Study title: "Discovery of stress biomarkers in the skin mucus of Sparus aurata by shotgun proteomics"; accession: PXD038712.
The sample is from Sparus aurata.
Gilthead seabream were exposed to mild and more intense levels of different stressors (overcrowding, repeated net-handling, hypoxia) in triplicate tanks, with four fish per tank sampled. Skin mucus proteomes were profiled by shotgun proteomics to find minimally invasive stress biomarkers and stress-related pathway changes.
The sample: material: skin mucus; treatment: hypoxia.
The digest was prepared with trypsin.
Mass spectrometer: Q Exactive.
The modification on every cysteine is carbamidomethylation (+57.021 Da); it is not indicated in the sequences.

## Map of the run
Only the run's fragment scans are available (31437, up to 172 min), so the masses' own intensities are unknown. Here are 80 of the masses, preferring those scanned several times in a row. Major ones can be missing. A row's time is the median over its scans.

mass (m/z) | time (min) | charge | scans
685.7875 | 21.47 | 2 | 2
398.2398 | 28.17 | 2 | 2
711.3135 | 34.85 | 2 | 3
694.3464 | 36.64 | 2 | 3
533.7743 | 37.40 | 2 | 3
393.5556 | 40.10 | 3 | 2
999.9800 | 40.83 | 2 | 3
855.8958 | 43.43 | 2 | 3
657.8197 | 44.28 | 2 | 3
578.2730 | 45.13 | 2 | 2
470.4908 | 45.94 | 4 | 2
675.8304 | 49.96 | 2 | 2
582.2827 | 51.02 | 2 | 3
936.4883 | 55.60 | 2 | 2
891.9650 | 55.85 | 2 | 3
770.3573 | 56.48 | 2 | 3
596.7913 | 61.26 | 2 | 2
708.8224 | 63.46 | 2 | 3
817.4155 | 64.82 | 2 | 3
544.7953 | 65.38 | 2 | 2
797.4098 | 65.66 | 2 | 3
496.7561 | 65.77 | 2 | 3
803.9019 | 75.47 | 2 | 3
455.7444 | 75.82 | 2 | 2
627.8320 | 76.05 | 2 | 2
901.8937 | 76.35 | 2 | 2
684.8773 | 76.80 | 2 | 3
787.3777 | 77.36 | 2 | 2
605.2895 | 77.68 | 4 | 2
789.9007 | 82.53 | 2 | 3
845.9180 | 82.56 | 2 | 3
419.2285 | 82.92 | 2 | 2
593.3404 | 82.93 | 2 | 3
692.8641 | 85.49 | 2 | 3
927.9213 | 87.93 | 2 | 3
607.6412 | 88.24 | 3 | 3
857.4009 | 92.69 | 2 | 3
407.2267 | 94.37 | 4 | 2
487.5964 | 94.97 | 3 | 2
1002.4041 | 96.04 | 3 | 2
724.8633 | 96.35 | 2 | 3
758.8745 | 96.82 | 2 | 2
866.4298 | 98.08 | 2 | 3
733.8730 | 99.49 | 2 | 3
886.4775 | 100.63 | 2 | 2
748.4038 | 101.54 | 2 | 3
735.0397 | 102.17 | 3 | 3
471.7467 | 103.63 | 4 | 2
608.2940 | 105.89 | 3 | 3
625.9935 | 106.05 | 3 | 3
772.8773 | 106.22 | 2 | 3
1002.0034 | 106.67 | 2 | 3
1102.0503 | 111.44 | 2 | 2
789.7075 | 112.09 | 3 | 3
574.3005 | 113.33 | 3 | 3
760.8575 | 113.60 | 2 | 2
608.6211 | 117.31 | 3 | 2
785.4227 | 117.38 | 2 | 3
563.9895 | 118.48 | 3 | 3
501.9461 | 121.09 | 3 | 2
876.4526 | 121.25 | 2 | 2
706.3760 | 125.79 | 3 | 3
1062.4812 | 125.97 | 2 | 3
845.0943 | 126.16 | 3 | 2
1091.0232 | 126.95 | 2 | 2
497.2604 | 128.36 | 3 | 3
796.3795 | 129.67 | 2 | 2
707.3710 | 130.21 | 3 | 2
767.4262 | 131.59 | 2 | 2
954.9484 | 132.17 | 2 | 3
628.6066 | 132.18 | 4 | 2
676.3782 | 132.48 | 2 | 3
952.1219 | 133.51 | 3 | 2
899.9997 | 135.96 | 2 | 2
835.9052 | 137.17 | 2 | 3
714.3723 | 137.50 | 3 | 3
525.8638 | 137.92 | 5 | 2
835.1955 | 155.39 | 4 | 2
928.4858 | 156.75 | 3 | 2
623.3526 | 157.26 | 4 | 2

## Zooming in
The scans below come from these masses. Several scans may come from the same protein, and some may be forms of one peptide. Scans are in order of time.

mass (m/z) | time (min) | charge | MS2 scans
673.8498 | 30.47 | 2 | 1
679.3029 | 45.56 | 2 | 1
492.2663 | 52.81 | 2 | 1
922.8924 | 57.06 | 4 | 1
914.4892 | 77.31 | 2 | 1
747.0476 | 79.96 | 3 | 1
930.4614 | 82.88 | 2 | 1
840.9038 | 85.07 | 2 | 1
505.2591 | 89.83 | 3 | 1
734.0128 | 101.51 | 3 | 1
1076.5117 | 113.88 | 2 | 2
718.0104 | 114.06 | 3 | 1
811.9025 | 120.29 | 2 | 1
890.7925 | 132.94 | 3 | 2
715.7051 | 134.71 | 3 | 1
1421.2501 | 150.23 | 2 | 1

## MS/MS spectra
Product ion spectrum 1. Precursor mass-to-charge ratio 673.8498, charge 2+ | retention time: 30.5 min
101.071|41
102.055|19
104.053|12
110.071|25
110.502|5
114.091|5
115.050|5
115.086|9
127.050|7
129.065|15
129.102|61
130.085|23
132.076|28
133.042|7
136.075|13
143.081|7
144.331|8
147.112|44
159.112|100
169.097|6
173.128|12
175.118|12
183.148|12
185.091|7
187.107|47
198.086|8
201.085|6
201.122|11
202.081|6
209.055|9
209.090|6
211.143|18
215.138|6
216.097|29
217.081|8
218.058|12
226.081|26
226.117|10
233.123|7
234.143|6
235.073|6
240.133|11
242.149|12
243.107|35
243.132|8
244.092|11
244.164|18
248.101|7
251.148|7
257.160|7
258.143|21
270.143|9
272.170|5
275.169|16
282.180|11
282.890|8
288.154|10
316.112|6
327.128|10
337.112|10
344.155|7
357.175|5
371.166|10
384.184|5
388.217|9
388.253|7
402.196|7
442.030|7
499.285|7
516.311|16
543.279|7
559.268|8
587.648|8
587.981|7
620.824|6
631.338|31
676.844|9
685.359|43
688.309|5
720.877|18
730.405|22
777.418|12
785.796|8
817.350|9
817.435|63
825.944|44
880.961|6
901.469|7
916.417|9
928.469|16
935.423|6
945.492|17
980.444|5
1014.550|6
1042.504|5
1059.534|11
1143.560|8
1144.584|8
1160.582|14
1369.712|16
Labelled peaks: 147.11 is y1; 275.17 is y2; 388.25 is y3; 516.31 is y4; 631.34 is y5; 730.41 is y6; 817.44 is y7; 945.49 is y8; 1059.53 is y9; 1160.58 is y10; 187.11 is b2; 288.15 is b3; 402.20 is b4; 129.10 is y1-H2O; 130.09 is y1-NH3; 257.16 is y2-H2O; 258.14 is y2-NH3; 499.29 is y4-NH3; 928.47 is y8-NH3; 1042.50 is y9-NH3; 1143.56 is y10-NH3; 169.10 is b2-H2O; 270.14 is b3-H2O; 384.18 is b4-H2O; 159.11 is a2; 344.16 is int TNQ; 357.18 is int DQL; 101.07 is immonium Q
Top hit: SVTNQSVDQLQK
Est. probability: 0.99
Could also be: none
Protein: 55 kDa erythrocyte membrane protein (MPP1, A0A671TV90)

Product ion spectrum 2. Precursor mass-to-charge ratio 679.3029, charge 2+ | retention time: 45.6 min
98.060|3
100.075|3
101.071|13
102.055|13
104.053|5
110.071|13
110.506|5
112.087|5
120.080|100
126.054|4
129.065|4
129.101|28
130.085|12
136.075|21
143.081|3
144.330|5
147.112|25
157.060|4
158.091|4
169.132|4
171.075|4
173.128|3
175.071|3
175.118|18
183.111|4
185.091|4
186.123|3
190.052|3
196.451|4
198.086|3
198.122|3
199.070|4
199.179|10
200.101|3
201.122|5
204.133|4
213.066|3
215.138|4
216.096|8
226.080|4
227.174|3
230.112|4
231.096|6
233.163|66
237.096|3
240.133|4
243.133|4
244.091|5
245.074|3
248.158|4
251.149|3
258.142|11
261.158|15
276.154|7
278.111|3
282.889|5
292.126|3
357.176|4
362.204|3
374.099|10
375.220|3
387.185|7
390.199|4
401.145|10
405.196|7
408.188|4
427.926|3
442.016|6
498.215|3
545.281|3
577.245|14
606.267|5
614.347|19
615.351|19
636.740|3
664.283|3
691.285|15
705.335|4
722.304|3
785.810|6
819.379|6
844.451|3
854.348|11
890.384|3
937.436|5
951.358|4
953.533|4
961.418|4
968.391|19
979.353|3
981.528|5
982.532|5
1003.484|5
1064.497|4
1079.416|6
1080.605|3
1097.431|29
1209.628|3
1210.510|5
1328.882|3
Labelled peaks: 147.11 is y1; 276.15 is y2; 405.20 is y3; 577.25 is y5; 691.29 is y6; 854.35 is y7; 968.39 is y8; 1097.43 is y9; 1210.51 is y10; 261.16 is b2; 390.20 is b3; 129.10 is y1-H2O; 130.09 is y1-NH3; 258.14 is y2-H2O; 387.19 is y3-H2O; 951.36 is y8-NH3; 1079.42 is y9-H2O; 233.16 is a2; 362.20 is a3; 215.14 is int LE-CO; 216.10 is int EN-CO; 226.08 is int EN-H2O; 243.13 is int LE; 244.09 is int EN; 245.07 is int DE; 278.11 is int NY; 357.18 is int LEN; 102.06 is immonium E; 120.08 is immonium F; 136.08 is immonium Y
Top hit: FLENYNGDEEK
Est. probability: 0.90
Could also be: none
Protein: UPF3B regulator of nonsense mediated mRNA decay (UPF3B, A0A671X3F1)

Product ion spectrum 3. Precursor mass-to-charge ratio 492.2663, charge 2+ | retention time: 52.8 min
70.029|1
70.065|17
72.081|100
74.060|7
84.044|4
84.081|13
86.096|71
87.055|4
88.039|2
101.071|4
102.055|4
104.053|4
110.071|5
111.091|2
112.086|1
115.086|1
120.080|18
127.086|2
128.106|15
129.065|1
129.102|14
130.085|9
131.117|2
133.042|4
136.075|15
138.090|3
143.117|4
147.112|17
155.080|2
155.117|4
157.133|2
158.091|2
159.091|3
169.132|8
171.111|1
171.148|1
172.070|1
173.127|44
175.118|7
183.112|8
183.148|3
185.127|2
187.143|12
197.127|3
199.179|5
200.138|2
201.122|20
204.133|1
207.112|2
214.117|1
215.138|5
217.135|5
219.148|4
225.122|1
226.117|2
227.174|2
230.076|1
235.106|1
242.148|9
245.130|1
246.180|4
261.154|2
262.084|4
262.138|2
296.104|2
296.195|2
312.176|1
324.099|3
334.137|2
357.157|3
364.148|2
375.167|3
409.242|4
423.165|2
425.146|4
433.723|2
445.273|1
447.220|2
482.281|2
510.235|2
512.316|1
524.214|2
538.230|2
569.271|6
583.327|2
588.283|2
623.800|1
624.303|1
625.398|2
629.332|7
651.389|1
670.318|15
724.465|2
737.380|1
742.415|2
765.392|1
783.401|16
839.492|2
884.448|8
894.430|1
Labelled peaks: 147.11 is y1; 246.18 is y2; 409.24 is y3; 569.27 is y4; 670.32 is y5; 783.40 is y6; 884.45 is y7; 201.12 is b2; 129.10 is y1-H2O; 130.09 is y1-NH3; 765.39 is y6-H2O; 433.72 is y7-H2O^2; 183.11 is b2-H2O; 296.20 is b3-H2O; 173.13 is a2; 187.14 is int TL-CO; 197.13 is int TL-H2O; 215.14 is int TL; 262.08 is int TC; 296.10 is int CY-CO; 324.10 is int CY; 357.16 is int LTC-H2O; 375.17 is int LTC; 423.17 is int CYV; 425.15 is int TCY; 524.21 is int TCYV; 538.23 is int LTCY; 72.08 is immonium V; 74.06 is immonium T; 84.08 is immonium K-NH3; 86.10 is immonium L/I; 133.04 is immonium C(cam); 136.08 is immonium Y
Top hit: VTLTCYVK
Est. probability: 0.99
Could also be: none
Protein: Ig-like domain-containing protein (A0A671USN8)

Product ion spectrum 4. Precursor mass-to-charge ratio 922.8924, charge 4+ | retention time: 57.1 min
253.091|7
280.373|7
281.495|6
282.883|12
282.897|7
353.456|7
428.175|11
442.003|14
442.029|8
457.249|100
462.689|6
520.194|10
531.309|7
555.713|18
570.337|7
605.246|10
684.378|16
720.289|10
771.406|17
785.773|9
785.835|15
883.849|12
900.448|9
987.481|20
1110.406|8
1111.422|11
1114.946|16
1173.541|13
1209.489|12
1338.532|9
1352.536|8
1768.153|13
Labelled peaks: 457.25 is y4; 570.34 is y5; 684.38 is y6; 771.41 is y7; 900.45 is y8; 987.48 is y9; 1173.54 is y11; 253.09 is b2; 520.19 is b9^2; 555.71 is b10^2; 1209.49 is b11; 605.25 is b11^2; 1338.53 is b12; 720.29 is b13^2; 1114.95 is b20^2; 883.85 is b16-NH3^2
Top hit: DHEDNHAYGAVETNTETDQTADTDASESNLPANR
Est. probability: 0.90
Could also be: none
Protein: FMR1 autosomal homolog 1 (FXR1, A0A671VF23)

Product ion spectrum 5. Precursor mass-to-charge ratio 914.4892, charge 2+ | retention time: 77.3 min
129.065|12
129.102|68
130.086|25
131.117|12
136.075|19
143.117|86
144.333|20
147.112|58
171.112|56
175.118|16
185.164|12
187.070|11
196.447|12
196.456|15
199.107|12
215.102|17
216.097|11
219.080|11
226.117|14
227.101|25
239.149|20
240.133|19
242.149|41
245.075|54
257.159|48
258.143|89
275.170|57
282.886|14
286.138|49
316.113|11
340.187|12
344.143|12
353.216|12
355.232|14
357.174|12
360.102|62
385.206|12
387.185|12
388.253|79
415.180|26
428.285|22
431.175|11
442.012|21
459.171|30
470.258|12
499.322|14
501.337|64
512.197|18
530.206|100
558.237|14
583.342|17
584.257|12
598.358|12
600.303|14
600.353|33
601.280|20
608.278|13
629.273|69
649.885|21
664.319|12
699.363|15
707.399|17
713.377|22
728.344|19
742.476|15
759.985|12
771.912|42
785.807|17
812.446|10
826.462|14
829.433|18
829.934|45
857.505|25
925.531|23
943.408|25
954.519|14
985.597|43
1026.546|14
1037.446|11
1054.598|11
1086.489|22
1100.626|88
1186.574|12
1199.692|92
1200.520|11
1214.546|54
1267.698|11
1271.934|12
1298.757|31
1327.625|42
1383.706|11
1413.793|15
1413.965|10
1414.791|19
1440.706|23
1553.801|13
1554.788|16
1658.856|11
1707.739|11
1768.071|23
Labelled peaks: 147.11 is y1; 275.17 is y2; 388.25 is y3; 501.34 is y4; 742.48 is y6; 857.51 is y7; 985.60 is y8; 1100.63 is y9; 1199.69 is y10; 600.35 is y10^2; 1298.76 is y11; 649.89 is y11^2; 1413.79 is y12; 707.40 is y12^2; 771.91 is y13^2; 829.43 is y14^2; 171.11 is b2; 286.14 is b3; 415.18 is b4; 530.21 is b5; 629.27 is b6; 728.34 is b7; 1086.49 is b10; 1214.55 is b11; 1327.63 is b12; 664.32 is b12^2; 1440.71 is b13; 1553.80 is b14; 129.10 is y1-H2O; 130.09 is y1-NH3; 257.16 is y2-H2O; 512.20 is b5-H2O; 143.12 is a2; 258.14 is a3; 387.19 is a4; 601.28 is a6; 215.10 is int VD; 242.15 is int QI; 245.08 is int DE; 344.14 is int VDE; 355.23 is int QIL; 357.17 is int DQI; 360.10 is int DED; 459.17 is int VDED; 470.26 is int DQIL; 1414.79 is y12 isotope
Top hit: AVDEDVVDKDQILLQK
Est. probability: 0.99
Could also be: none
Protein: Zgc:63587 (zgc:63587, A0A671TJX2)

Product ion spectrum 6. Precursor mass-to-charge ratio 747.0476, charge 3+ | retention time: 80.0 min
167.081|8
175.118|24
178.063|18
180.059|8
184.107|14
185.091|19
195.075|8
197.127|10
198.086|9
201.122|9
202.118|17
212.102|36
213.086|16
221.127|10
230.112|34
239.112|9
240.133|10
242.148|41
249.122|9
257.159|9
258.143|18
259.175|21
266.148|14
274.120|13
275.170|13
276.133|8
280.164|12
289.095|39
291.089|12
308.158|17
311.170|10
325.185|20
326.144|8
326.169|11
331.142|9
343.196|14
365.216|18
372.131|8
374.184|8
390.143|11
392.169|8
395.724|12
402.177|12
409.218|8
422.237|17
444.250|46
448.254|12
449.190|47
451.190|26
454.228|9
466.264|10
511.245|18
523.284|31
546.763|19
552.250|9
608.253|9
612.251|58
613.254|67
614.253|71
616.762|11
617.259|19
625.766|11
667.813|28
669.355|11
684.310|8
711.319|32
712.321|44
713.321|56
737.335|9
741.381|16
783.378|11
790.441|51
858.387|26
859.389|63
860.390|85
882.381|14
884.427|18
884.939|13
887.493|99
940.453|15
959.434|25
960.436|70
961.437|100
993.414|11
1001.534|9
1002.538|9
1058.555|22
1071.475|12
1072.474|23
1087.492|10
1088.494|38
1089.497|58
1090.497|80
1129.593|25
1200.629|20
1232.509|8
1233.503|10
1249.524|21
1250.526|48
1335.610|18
Labelled peaks: 275.17 is y2; 422.24 is y3; 523.28 is y4; 790.44 is y7; 395.72 is y7^2; 887.49 is y8; 444.25 is y8^2; 1001.53 is y9; 1058.56 is y10; 1129.59 is y11; 1200.63 is y12; 884.94 is y17^2; 230.11 is b2; 343.20 is b3; 257.16 is y2-H2O; 258.14 is y2-NH3; 940.45 is y18-NH3^2; 212.10 is b2-H2O; 213.09 is b2-NH3; 325.19 is b3-H2O; 326.17 is b3-NH3; 454.23 is b4-NH3; 614.25 is b5-NH3; 684.31 is b6-H2O; 783.38 is b7-H2O; 884.43 is b8-H2O; 511.25 is b9-H2O^2; 546.76 is b10-H2O^2; 1335.61 is b13-NH3; 667.81 is b13-H2O^2; 202.12 is a2; 266.15 is int PPA; 331.14 is int CAV; 365.22 is int PPAV; 402.18 is int IQC; 409.22 is int AVTH; 466.26 is int PPAVT; 1002.54 is y9 isotope
Top hit: QTIQCAVTHAAGNPPAVTFQK
Est. probability: 0.99
Could also be: none
Protein: Ig-like domain-containing protein (A0A671USN8)

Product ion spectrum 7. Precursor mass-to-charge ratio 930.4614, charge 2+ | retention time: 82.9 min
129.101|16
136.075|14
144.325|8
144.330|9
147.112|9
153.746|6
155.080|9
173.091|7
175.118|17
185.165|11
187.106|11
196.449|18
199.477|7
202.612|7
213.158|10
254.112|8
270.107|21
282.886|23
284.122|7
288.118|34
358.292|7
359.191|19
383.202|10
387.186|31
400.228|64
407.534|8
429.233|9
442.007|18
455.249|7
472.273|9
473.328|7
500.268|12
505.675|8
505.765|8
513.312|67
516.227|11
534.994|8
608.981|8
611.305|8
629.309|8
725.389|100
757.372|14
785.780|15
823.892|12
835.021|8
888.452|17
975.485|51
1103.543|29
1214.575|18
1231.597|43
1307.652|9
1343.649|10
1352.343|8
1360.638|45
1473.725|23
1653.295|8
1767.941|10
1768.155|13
Labelled peaks: 175.12 is y1; 400.23 is y3; 513.31 is y4; 725.39 is y6; 888.45 is y7; 975.49 is y8; 1103.54 is y9; 1231.60 is y10; 1360.64 is y11; 1473.73 is y12; 173.09 is b2; 288.12 is b3; 387.19 is b4; 500.27 is b5; 629.31 is b6; 757.37 is b7; 383.20 is y3-NH3; 155.08 is b2-H2O; 270.11 is b3-H2O; 611.31 is b6-H2O; 359.19 is a4; 472.27 is a5; 185.17 is int VL-CO; 213.16 is int VL; 429.23 is int TDVL; 136.08 is immonium Y
Top hit: ATDVLEQQSYPDLPQR
Est. probability: 0.99
Could also be: none
Protein: B30.2/SPRY domain-containing protein (LOC115570826, A0A671Y2W6)

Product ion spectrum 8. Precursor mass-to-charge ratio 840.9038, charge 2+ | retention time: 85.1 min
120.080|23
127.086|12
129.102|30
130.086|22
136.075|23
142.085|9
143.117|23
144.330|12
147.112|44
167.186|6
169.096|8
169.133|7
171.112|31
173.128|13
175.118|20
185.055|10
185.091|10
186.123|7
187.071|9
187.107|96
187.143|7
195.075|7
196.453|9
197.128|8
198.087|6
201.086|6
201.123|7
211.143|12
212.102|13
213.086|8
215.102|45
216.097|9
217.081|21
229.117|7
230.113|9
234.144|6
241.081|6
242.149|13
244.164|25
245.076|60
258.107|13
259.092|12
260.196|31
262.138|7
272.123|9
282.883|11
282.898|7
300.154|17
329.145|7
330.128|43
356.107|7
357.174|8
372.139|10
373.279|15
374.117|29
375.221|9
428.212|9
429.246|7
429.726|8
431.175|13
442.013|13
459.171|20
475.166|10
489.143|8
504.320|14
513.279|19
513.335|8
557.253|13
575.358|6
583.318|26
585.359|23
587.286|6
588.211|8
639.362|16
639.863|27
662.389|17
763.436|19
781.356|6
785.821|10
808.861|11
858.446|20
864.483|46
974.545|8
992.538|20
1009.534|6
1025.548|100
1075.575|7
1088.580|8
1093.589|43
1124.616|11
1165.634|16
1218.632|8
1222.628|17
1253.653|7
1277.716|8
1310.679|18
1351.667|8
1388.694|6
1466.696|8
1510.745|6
Labelled peaks: 147.11 is y1; 260.20 is y2; 373.28 is y3; 504.32 is y4; 575.36 is y5; 662.39 is y6; 763.44 is y7; 864.48 is y8; 992.54 is y9; 1093.59 is y10; 1222.63 is y11; 1351.67 is y12; 1466.70 is y13; 215.10 is b2; 330.13 is b3; 459.17 is b4; 588.21 is b5; 129.10 is y1-H2O; 130.09 is y1-NH3; 1075.58 is y10-H2O; 187.11 is a2; 431.18 is a4; 356.11 is int DEE-H2O; 374.12 is int DEE; 475.17 is int DEET
Top hit: DVDEETQTTSAMLIK
Est. probability: 0.99
Could also be: none
Protein: Importin 4 (IPO4, A0A671VLU9)

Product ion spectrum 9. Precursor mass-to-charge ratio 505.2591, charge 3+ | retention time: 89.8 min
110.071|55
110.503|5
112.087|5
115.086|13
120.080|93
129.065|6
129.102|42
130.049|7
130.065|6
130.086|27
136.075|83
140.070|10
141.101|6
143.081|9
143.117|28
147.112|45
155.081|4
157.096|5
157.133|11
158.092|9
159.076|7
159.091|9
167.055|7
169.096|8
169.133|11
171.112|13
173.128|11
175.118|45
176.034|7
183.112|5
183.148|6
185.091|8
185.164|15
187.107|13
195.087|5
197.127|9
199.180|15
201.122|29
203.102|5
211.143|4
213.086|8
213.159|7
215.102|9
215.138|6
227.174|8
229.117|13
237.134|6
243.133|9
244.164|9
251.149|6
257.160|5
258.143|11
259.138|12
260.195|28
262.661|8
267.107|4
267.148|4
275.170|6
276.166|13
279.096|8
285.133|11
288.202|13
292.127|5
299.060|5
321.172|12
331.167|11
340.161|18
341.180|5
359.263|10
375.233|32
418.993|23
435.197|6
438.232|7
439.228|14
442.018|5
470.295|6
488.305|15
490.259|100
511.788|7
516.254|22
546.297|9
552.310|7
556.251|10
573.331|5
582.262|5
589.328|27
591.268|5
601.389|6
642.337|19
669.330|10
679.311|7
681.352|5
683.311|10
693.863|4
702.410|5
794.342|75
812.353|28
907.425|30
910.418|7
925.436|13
Labelled peaks: 175.12 is y1; 276.17 is y2; 375.23 is y3; 490.26 is y4; 589.33 is y5; 702.41 is y6; 642.34 is y10^2; 812.35 is b6; 925.44 is b7; 158.09 is y1-NH3; 259.14 is y2-NH3; 213.09 is b2-H2O; 516.25 is b4-H2O; 679.31 is b5-H2O; 340.16 is b5-H2O^2; 794.34 is b6-H2O; 907.43 is b7-H2O; 203.10 is a2; 173.13 is int VT-CO; 183.11 is int VT-H2O; 185.16 is int LV-CO; 187.11 is int VD-CO; 201.12 is int VT; 213.16 is int LV; 215.10 is int VD; 229.12 is int DL; 279.10 is int YD; 435.20 is int RYD; 582.26 is int FRYD; 112.09 is immonium R-NH3; 120.08 is immonium F; 136.08 is immonium Y
Top hit: ETFRYDLVDVTR
Est. probability: 0.99
Could also be: none
Protein: N-acetyl-alpha-glucosaminidase (NAGLU, A0A671V3V6)
Likely also present: TTHVLENDLEVLK (3+), giving 147.11 is y1; 260.20 is y2; 359.26 is y3; 439.23 is b4; 488.31 is y4; 552.31 is b5; 601.39 is y5; 681.35 is b6; 910.42 is b8

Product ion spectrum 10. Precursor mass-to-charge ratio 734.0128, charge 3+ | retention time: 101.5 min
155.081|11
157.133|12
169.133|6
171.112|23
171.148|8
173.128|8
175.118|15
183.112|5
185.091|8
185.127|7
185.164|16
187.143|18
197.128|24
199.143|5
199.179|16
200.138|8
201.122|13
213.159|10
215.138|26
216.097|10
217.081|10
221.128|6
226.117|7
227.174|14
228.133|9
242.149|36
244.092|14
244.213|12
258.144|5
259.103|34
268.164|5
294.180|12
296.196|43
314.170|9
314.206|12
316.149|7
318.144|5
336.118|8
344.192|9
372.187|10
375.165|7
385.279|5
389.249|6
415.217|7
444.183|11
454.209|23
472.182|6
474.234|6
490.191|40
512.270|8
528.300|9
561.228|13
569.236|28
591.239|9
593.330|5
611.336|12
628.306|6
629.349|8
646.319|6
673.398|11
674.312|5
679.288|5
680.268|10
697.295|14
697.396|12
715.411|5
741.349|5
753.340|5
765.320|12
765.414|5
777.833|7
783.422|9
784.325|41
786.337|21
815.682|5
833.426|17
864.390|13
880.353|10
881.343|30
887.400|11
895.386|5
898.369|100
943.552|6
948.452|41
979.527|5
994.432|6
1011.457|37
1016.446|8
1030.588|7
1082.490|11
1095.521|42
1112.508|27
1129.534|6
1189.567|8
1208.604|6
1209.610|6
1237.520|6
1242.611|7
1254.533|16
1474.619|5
Labelled peaks: 294.18 is y2; 454.21 is y3; 569.24 is y4; 697.30 is y5; 784.33 is y6; 898.37 is y7; 1011.46 is y8; 1082.49 is y9; 1254.53 is y11; 1474.62 is y13; 786.34 is y14^2; 215.14 is b2; 314.21 is b3; 528.30 is b5; 629.35 is b6; 783.42 is b8; 1189.57 is b12; 679.29 is y5-H2O; 680.27 is y5-NH3; 880.35 is y7-H2O; 881.34 is y7-NH3; 994.43 is y8-NH3; 1237.52 is y11-NH3; 777.83 is y14-NH3^2; 197.13 is b2-H2O; 296.20 is b3-H2O; 611.34 is b6-H2O; 765.41 is b8-H2O; 187.14 is a2; 155.08 is int PG; 157.13 is int AI-CO; 171.15 is int VV-CO; 173.13 is int TV-CO; 183.11 is int TV-H2O; 185.13 is int AI; 199.14 is int VV; 200.14 is int IN-CO; 201.12 is int TV; 216.10 is int SQ; 217.08 is int DT; 228.13 is int IN; 244.09 is int QD; 314.17 is int VVD; 316.15 is int VDT; 318.14 is int PGY; 336.12 is int YGD; 375.17 is int PGYG; 415.22 is int TVVD; 490.19 is int PGYGD; 561.23 is int PGYGDA
Top hit: LTVVDTPGYGDAINSQDCFK
Est. probability: 0.99
Could also be: none
Protein: Zgc:63587 (zgc:63587, A0A671TJX2)

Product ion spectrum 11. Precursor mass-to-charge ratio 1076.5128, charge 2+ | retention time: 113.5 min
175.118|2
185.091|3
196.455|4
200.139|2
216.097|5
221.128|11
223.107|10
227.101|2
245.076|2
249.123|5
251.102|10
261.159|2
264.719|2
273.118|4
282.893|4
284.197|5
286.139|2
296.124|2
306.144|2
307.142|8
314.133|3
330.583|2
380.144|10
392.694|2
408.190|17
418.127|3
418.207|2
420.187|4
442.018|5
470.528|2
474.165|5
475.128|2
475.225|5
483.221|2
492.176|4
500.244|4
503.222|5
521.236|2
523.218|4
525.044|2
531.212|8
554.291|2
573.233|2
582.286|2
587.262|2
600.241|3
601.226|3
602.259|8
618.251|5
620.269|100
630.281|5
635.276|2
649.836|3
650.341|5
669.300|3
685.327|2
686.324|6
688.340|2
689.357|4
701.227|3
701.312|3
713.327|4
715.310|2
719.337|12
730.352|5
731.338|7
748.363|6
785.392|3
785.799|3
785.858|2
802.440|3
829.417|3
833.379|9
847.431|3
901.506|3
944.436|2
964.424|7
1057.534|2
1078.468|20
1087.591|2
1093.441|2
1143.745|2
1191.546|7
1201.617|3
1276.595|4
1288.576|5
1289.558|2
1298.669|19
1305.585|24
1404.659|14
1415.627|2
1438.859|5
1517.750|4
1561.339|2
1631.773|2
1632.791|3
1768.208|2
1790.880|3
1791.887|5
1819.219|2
Labelled peaks: 307.14 is y2; 408.19 is y3; 523.22 is y4; 620.27 is y5; 719.34 is y6; 833.38 is y7; 964.42 is y8; 1078.47 is y9; 1191.55 is y10; 1305.59 is y11; 1404.66 is y12; 1517.75 is y13; 1631.77 is y14; 249.12 is b2; 306.14 is b3; 420.19 is b4; 521.24 is b5; 635.28 is b6; 748.36 is b7; 847.43 is b8; 602.26 is y5-H2O; 503.22 is b5-H2O; 618.25 is b6-NH3; 730.35 is b7-H2O; 731.34 is b7-NH3; 829.42 is b8-H2O; 1057.53 is b10-NH3; 221.13 is a2; 216.10 is int NT; 273.12 is int GNT; 296.12 is int PDT-H2O; 314.13 is int PDT; 474.17 is int PDTC
Top hit: TFGNTNLVNLNMNVPDTCK
Est. probability: 0.99
Could also be: none
Protein: Ig-like domain-containing protein (A0A671USN8)

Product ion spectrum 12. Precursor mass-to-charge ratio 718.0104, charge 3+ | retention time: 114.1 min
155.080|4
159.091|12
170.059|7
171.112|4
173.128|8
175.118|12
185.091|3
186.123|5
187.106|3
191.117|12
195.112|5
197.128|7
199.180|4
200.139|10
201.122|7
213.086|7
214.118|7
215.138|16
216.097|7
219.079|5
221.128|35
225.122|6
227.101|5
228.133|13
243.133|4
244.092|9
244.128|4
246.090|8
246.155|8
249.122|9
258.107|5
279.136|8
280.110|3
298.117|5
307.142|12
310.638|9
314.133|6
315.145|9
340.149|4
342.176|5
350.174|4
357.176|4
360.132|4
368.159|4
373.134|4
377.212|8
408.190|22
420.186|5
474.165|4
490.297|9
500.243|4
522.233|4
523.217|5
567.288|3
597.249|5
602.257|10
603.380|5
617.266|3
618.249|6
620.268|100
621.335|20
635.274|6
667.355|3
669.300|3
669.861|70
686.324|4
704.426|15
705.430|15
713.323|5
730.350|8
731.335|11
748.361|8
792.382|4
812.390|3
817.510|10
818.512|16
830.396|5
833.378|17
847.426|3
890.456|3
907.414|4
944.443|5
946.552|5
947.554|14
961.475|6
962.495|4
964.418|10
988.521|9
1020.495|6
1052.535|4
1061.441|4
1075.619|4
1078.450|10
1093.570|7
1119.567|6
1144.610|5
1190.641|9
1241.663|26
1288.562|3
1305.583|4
The same neutral mass as scan 11, in a different charge state. The peaks in common include that scan's b8, y2, y3, y4, y5, y7, y8 and y11.
Labelled peaks: 307.14 is y2; 408.19 is y3; 523.22 is y4; 620.27 is y5; 310.64 is y5^2; 833.38 is y7; 964.42 is y8; 1305.58 is y11; 249.12 is b2; 420.19 is b4; 635.27 is b6; 748.36 is b7; 847.43 is b8; 961.48 is b9; 602.26 is y5-H2O; 1061.44 is y9-NH3; 1288.56 is y11-NH3; 617.27 is b6-H2O; 618.25 is b6-NH3; 730.35 is b7-H2O; 731.34 is b7-NH3; 830.40 is b8-NH3; 944.44 is b9-NH3; 221.13 is a2; 314.13 is int PDT; 342.18 is int NLN; 360.13 is int NMN; 474.17 is int PDTC
Top hit: TFGNTNLVNLNMNVPDTCK
Est. probability: 0.99
Could also be: none
Protein: Ig-like domain-containing protein (A0A671USN8)

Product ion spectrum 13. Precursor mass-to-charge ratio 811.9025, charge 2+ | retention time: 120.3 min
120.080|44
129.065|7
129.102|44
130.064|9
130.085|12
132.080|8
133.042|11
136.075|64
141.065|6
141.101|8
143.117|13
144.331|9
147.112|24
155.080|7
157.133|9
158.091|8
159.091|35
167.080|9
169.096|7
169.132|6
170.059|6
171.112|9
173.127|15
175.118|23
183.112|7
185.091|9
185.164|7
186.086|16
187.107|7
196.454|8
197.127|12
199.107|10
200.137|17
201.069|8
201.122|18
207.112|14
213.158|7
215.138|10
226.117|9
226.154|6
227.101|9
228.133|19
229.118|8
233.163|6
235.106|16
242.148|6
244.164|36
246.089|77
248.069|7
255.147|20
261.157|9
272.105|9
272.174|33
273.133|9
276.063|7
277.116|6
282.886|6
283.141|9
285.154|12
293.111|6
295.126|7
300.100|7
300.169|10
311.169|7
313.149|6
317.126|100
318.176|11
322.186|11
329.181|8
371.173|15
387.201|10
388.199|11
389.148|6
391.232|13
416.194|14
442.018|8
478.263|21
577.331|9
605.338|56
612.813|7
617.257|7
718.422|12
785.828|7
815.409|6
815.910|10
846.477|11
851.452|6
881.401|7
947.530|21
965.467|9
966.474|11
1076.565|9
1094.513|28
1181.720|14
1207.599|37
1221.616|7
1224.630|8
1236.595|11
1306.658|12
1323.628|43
Labelled peaks: 147.11 is y1; 244.16 is y2; 391.23 is y3; 478.26 is y4; 577.33 is y5; 965.47 is y8; 1094.51 is y9; 1207.60 is y10; 1306.66 is y11; 246.09 is b2; 317.13 is b3; 416.19 is b4; 129.10 is y1-H2O; 130.09 is y1-NH3; 226.15 is y2-H2O; 300.10 is b3-NH3; 388.20 is a4; 285.15 is int NAV; 389.15 is int DCI; 120.08 is immonium F; 133.04 is immonium C(cam); 966.47 is y8 isotope
Top hit: MNAVIEDCIVSFPK
Est. probability: 0.99
Could also be: none
Protein: Rapunzel 4 (rpz4, A0A671W923)

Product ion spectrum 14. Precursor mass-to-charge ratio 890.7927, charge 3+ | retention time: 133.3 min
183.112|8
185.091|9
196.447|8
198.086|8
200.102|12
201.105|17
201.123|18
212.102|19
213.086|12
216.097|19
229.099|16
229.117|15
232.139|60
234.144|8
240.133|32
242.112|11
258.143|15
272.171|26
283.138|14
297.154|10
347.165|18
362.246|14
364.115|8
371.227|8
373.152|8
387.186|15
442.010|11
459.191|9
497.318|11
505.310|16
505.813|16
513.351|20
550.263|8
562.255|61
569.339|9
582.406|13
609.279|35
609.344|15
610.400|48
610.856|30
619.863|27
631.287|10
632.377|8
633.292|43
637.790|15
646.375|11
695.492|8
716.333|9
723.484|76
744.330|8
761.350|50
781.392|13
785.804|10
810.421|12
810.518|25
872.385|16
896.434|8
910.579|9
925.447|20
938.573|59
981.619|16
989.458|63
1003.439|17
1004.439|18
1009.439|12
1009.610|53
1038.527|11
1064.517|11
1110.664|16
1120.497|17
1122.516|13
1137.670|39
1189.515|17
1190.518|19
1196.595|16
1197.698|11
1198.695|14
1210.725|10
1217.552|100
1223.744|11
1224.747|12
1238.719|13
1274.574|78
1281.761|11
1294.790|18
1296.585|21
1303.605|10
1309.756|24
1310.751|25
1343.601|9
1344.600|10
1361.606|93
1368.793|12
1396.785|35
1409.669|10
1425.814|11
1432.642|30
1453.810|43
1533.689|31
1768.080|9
Labelled peaks: 232.14 is y2; 347.17 is y3; 562.26 is y5; 633.29 is y6; 761.35 is y7; 989.46 is y9; 1120.50 is y10; 1217.55 is y11; 609.28 is y11^2; 1274.57 is y12; 637.79 is y12^2; 1361.61 is y13; 1432.64 is y14; 1533.69 is y15; 497.32 is b4; 610.40 is b5; 723.48 is b6; 362.25 is b6^2; 810.52 is b7; 938.57 is b8; 1009.61 is b9; 505.31 is b9^2; 1137.67 is b10; 569.34 is b10^2; 1238.72 is b11; 619.86 is b11^2; 1309.76 is b12; 1396.79 is b13; 1453.81 is b14; 744.33 is y7-NH3; 872.39 is y8-H2O; 1343.60 is y13-H2O; 610.86 is b11-H2O^2; 646.38 is b12-H2O^2; 582.41 is a5; 695.49 is a6; 910.58 is a8; 981.62 is a9; 1210.73 is a11; 1281.76 is a12; 1368.79 is a13; 1425.81 is a14; 183.11 is int LS-H2O; 198.09 is int SQ-H2O; 200.10 is int QA; 201.11 is int PM-CO; 201.12 is int LS; 216.10 is int SQ; 229.10 is int PM; 229.12 is int VE; 242.11 is int SGP; 373.15 is int SGPM; 505.81 is b9^2 isotope; 1310.75 is b12 isotope; 1344.60 is y13-H2O isotope
Top hit: RLLNLLSQAQTASGPMVEQASQDGR
Est. probability: 0.99
Could also be: none
Protein: Apolipoprotein A-II (apoa2, A0A671WM58)

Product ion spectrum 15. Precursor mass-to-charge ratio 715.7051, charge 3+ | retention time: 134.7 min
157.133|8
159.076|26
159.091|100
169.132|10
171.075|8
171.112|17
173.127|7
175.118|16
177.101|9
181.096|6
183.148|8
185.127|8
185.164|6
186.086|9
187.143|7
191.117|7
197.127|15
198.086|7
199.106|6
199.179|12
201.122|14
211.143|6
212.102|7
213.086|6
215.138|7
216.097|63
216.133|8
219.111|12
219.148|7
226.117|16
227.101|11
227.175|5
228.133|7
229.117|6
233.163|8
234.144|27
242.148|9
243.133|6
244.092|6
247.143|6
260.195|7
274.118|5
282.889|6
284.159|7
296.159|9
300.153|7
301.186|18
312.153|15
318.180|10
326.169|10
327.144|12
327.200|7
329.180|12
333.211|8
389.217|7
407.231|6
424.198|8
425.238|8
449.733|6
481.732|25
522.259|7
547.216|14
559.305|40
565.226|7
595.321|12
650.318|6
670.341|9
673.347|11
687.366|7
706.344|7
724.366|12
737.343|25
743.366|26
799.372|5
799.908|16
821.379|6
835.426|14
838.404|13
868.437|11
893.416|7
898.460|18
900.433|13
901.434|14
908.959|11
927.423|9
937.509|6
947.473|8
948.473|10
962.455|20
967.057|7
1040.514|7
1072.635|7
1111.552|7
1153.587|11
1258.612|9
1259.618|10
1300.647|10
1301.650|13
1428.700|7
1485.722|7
Labelled peaks: 234.14 is y2; 333.21 is y3; 559.31 is y5; 687.37 is y6; 937.51 is y8; 1153.59 is y10; 1300.65 is y11; 1428.70 is y12; 1485.72 is y13; 743.37 is y13^2; 799.91 is y14^2; 835.43 is y15^2; 908.96 is y16^2; 159.08 is b2; 216.10 is b3; 329.18 is b4; 216.13 is y2-H2O; 670.34 is y6-NH3; 706.34 is y12-NH3^2; 198.09 is b3-H2O; 947.47 is b18-H2O^2; 301.19 is a4; 242.15 is int AGL; 318.18 is int GLF; 326.17 is int PEV; 389.22 is int AGLF; 1301.65 is y11 isotope
Top hit: SAGLFALGQFSEHLQPEVSK
Est. probability: 0.99
Could also be: none
Protein: Importin 4 (IPO4, A0A671VLU9)

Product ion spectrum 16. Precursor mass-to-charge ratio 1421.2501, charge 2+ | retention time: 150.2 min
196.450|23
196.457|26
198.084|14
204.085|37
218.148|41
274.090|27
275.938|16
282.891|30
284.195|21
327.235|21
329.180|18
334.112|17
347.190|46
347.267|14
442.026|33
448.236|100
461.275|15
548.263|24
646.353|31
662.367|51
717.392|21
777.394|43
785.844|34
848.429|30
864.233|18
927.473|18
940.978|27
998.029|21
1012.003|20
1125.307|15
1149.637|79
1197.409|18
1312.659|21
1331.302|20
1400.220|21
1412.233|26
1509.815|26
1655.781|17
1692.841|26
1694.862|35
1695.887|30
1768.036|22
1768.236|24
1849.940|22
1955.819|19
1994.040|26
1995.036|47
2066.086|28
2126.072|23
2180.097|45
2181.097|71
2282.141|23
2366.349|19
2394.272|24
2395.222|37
Labelled peaks: 218.15 is y2; 347.19 is y3; 448.24 is y4; 662.37 is y6; 777.39 is y7; 848.43 is y8; 1692.84 is y15; 284.20 is b3; 646.35 is b6; 717.39 is b7; 1149.64 is b10; 1694.86 is b15; 940.98 is b16^2; 1994.04 is b17; 2180.10 is b19; 1312.66 is b23^2; 329.18 is y3-H2O; 1412.23 is p-H2O^2; 1995.04 is b17 isotope; 2181.10 is b19 isotope
Top hit: LLGAYQAYLRPYVGEWLADTITEAK
Est. probability: 0.99
Could also be: none
Protein: Apolipoprotein A-II (apoa2, A0A671WM58)

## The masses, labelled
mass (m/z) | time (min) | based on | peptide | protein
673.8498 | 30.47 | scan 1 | SVTNQSVDQLQK | MPP1
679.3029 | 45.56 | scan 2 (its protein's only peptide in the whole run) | FLENYNGDEEK | UPF3B (rests on one peptide)
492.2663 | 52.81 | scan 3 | VTLTCYVK | Ig-like domain-containing protein (A0A671USN8)
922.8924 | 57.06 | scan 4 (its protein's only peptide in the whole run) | DHEDNHAYGAVETNTETDQTADTDASESNLPANR | FXR1 (rests on one peptide)
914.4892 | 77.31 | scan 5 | AVDEDVVDKDQILLQK | Zgc:63587 (A0A671TJX2)
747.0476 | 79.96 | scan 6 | QTIQCAVTHAAGNPPAVTFQK | Ig-like domain-containing protein (A0A671USN8)
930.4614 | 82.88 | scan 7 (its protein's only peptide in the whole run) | ATDVLEQQSYPDLPQR | B30.2/SPRY domain-containing protein (A0A671Y2W6) (rests on one peptide)
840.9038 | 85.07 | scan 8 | DVDEETQTTSAMLIK | IPO4
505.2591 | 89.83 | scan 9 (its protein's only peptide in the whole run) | ETFRYDLVDVTR | NAGLU (rests on one peptide)
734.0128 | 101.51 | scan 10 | LTVVDTPGYGDAINSQDCFK | Zgc:63587 (A0A671TJX2)
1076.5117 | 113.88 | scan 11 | TFGNTNLVNLNMNVPDTCK | Ig-like domain-containing protein (A0A671USN8)
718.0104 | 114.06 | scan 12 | TFGNTNLVNLNMNVPDTCK | Ig-like domain-containing protein (A0A671USN8)
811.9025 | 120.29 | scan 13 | MNAVIEDCIVSFPK | rpz4
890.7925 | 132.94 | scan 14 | RLLNLLSQAQTASGPMVEQASQDGR | apoa2
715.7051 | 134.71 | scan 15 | SAGLFALGQFSEHLQPEVSK | IPO4
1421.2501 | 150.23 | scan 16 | LLGAYQAYLRPYVGEWLADTITEAK | apoa2

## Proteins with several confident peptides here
- Scans 3, 6, 11 and 12: 3 peptides of Ig-like domain-containing protein (A0A671USN8). These scans cover residues 215-235, 476-483 and 562-580 of its 582 residues.
- Scans 5 and 10: 2 peptides of Zgc:63587 (zgc:63587, A0A671TJX2). These scans cover residues 96-115 and 309-324 of its 348 residues.
- Scans 8 and 15: 2 peptides of Importin 4 (IPO4, A0A671VLU9). These scans cover residues 427-446 and 1062-1076 of its 1108 residues.
- Scans 14 and 16: 2 peptides of Apolipoprotein A-II (apoa2, A0A671WM58). These scans cover residues 76-100 and 142-166 of its 176 residues.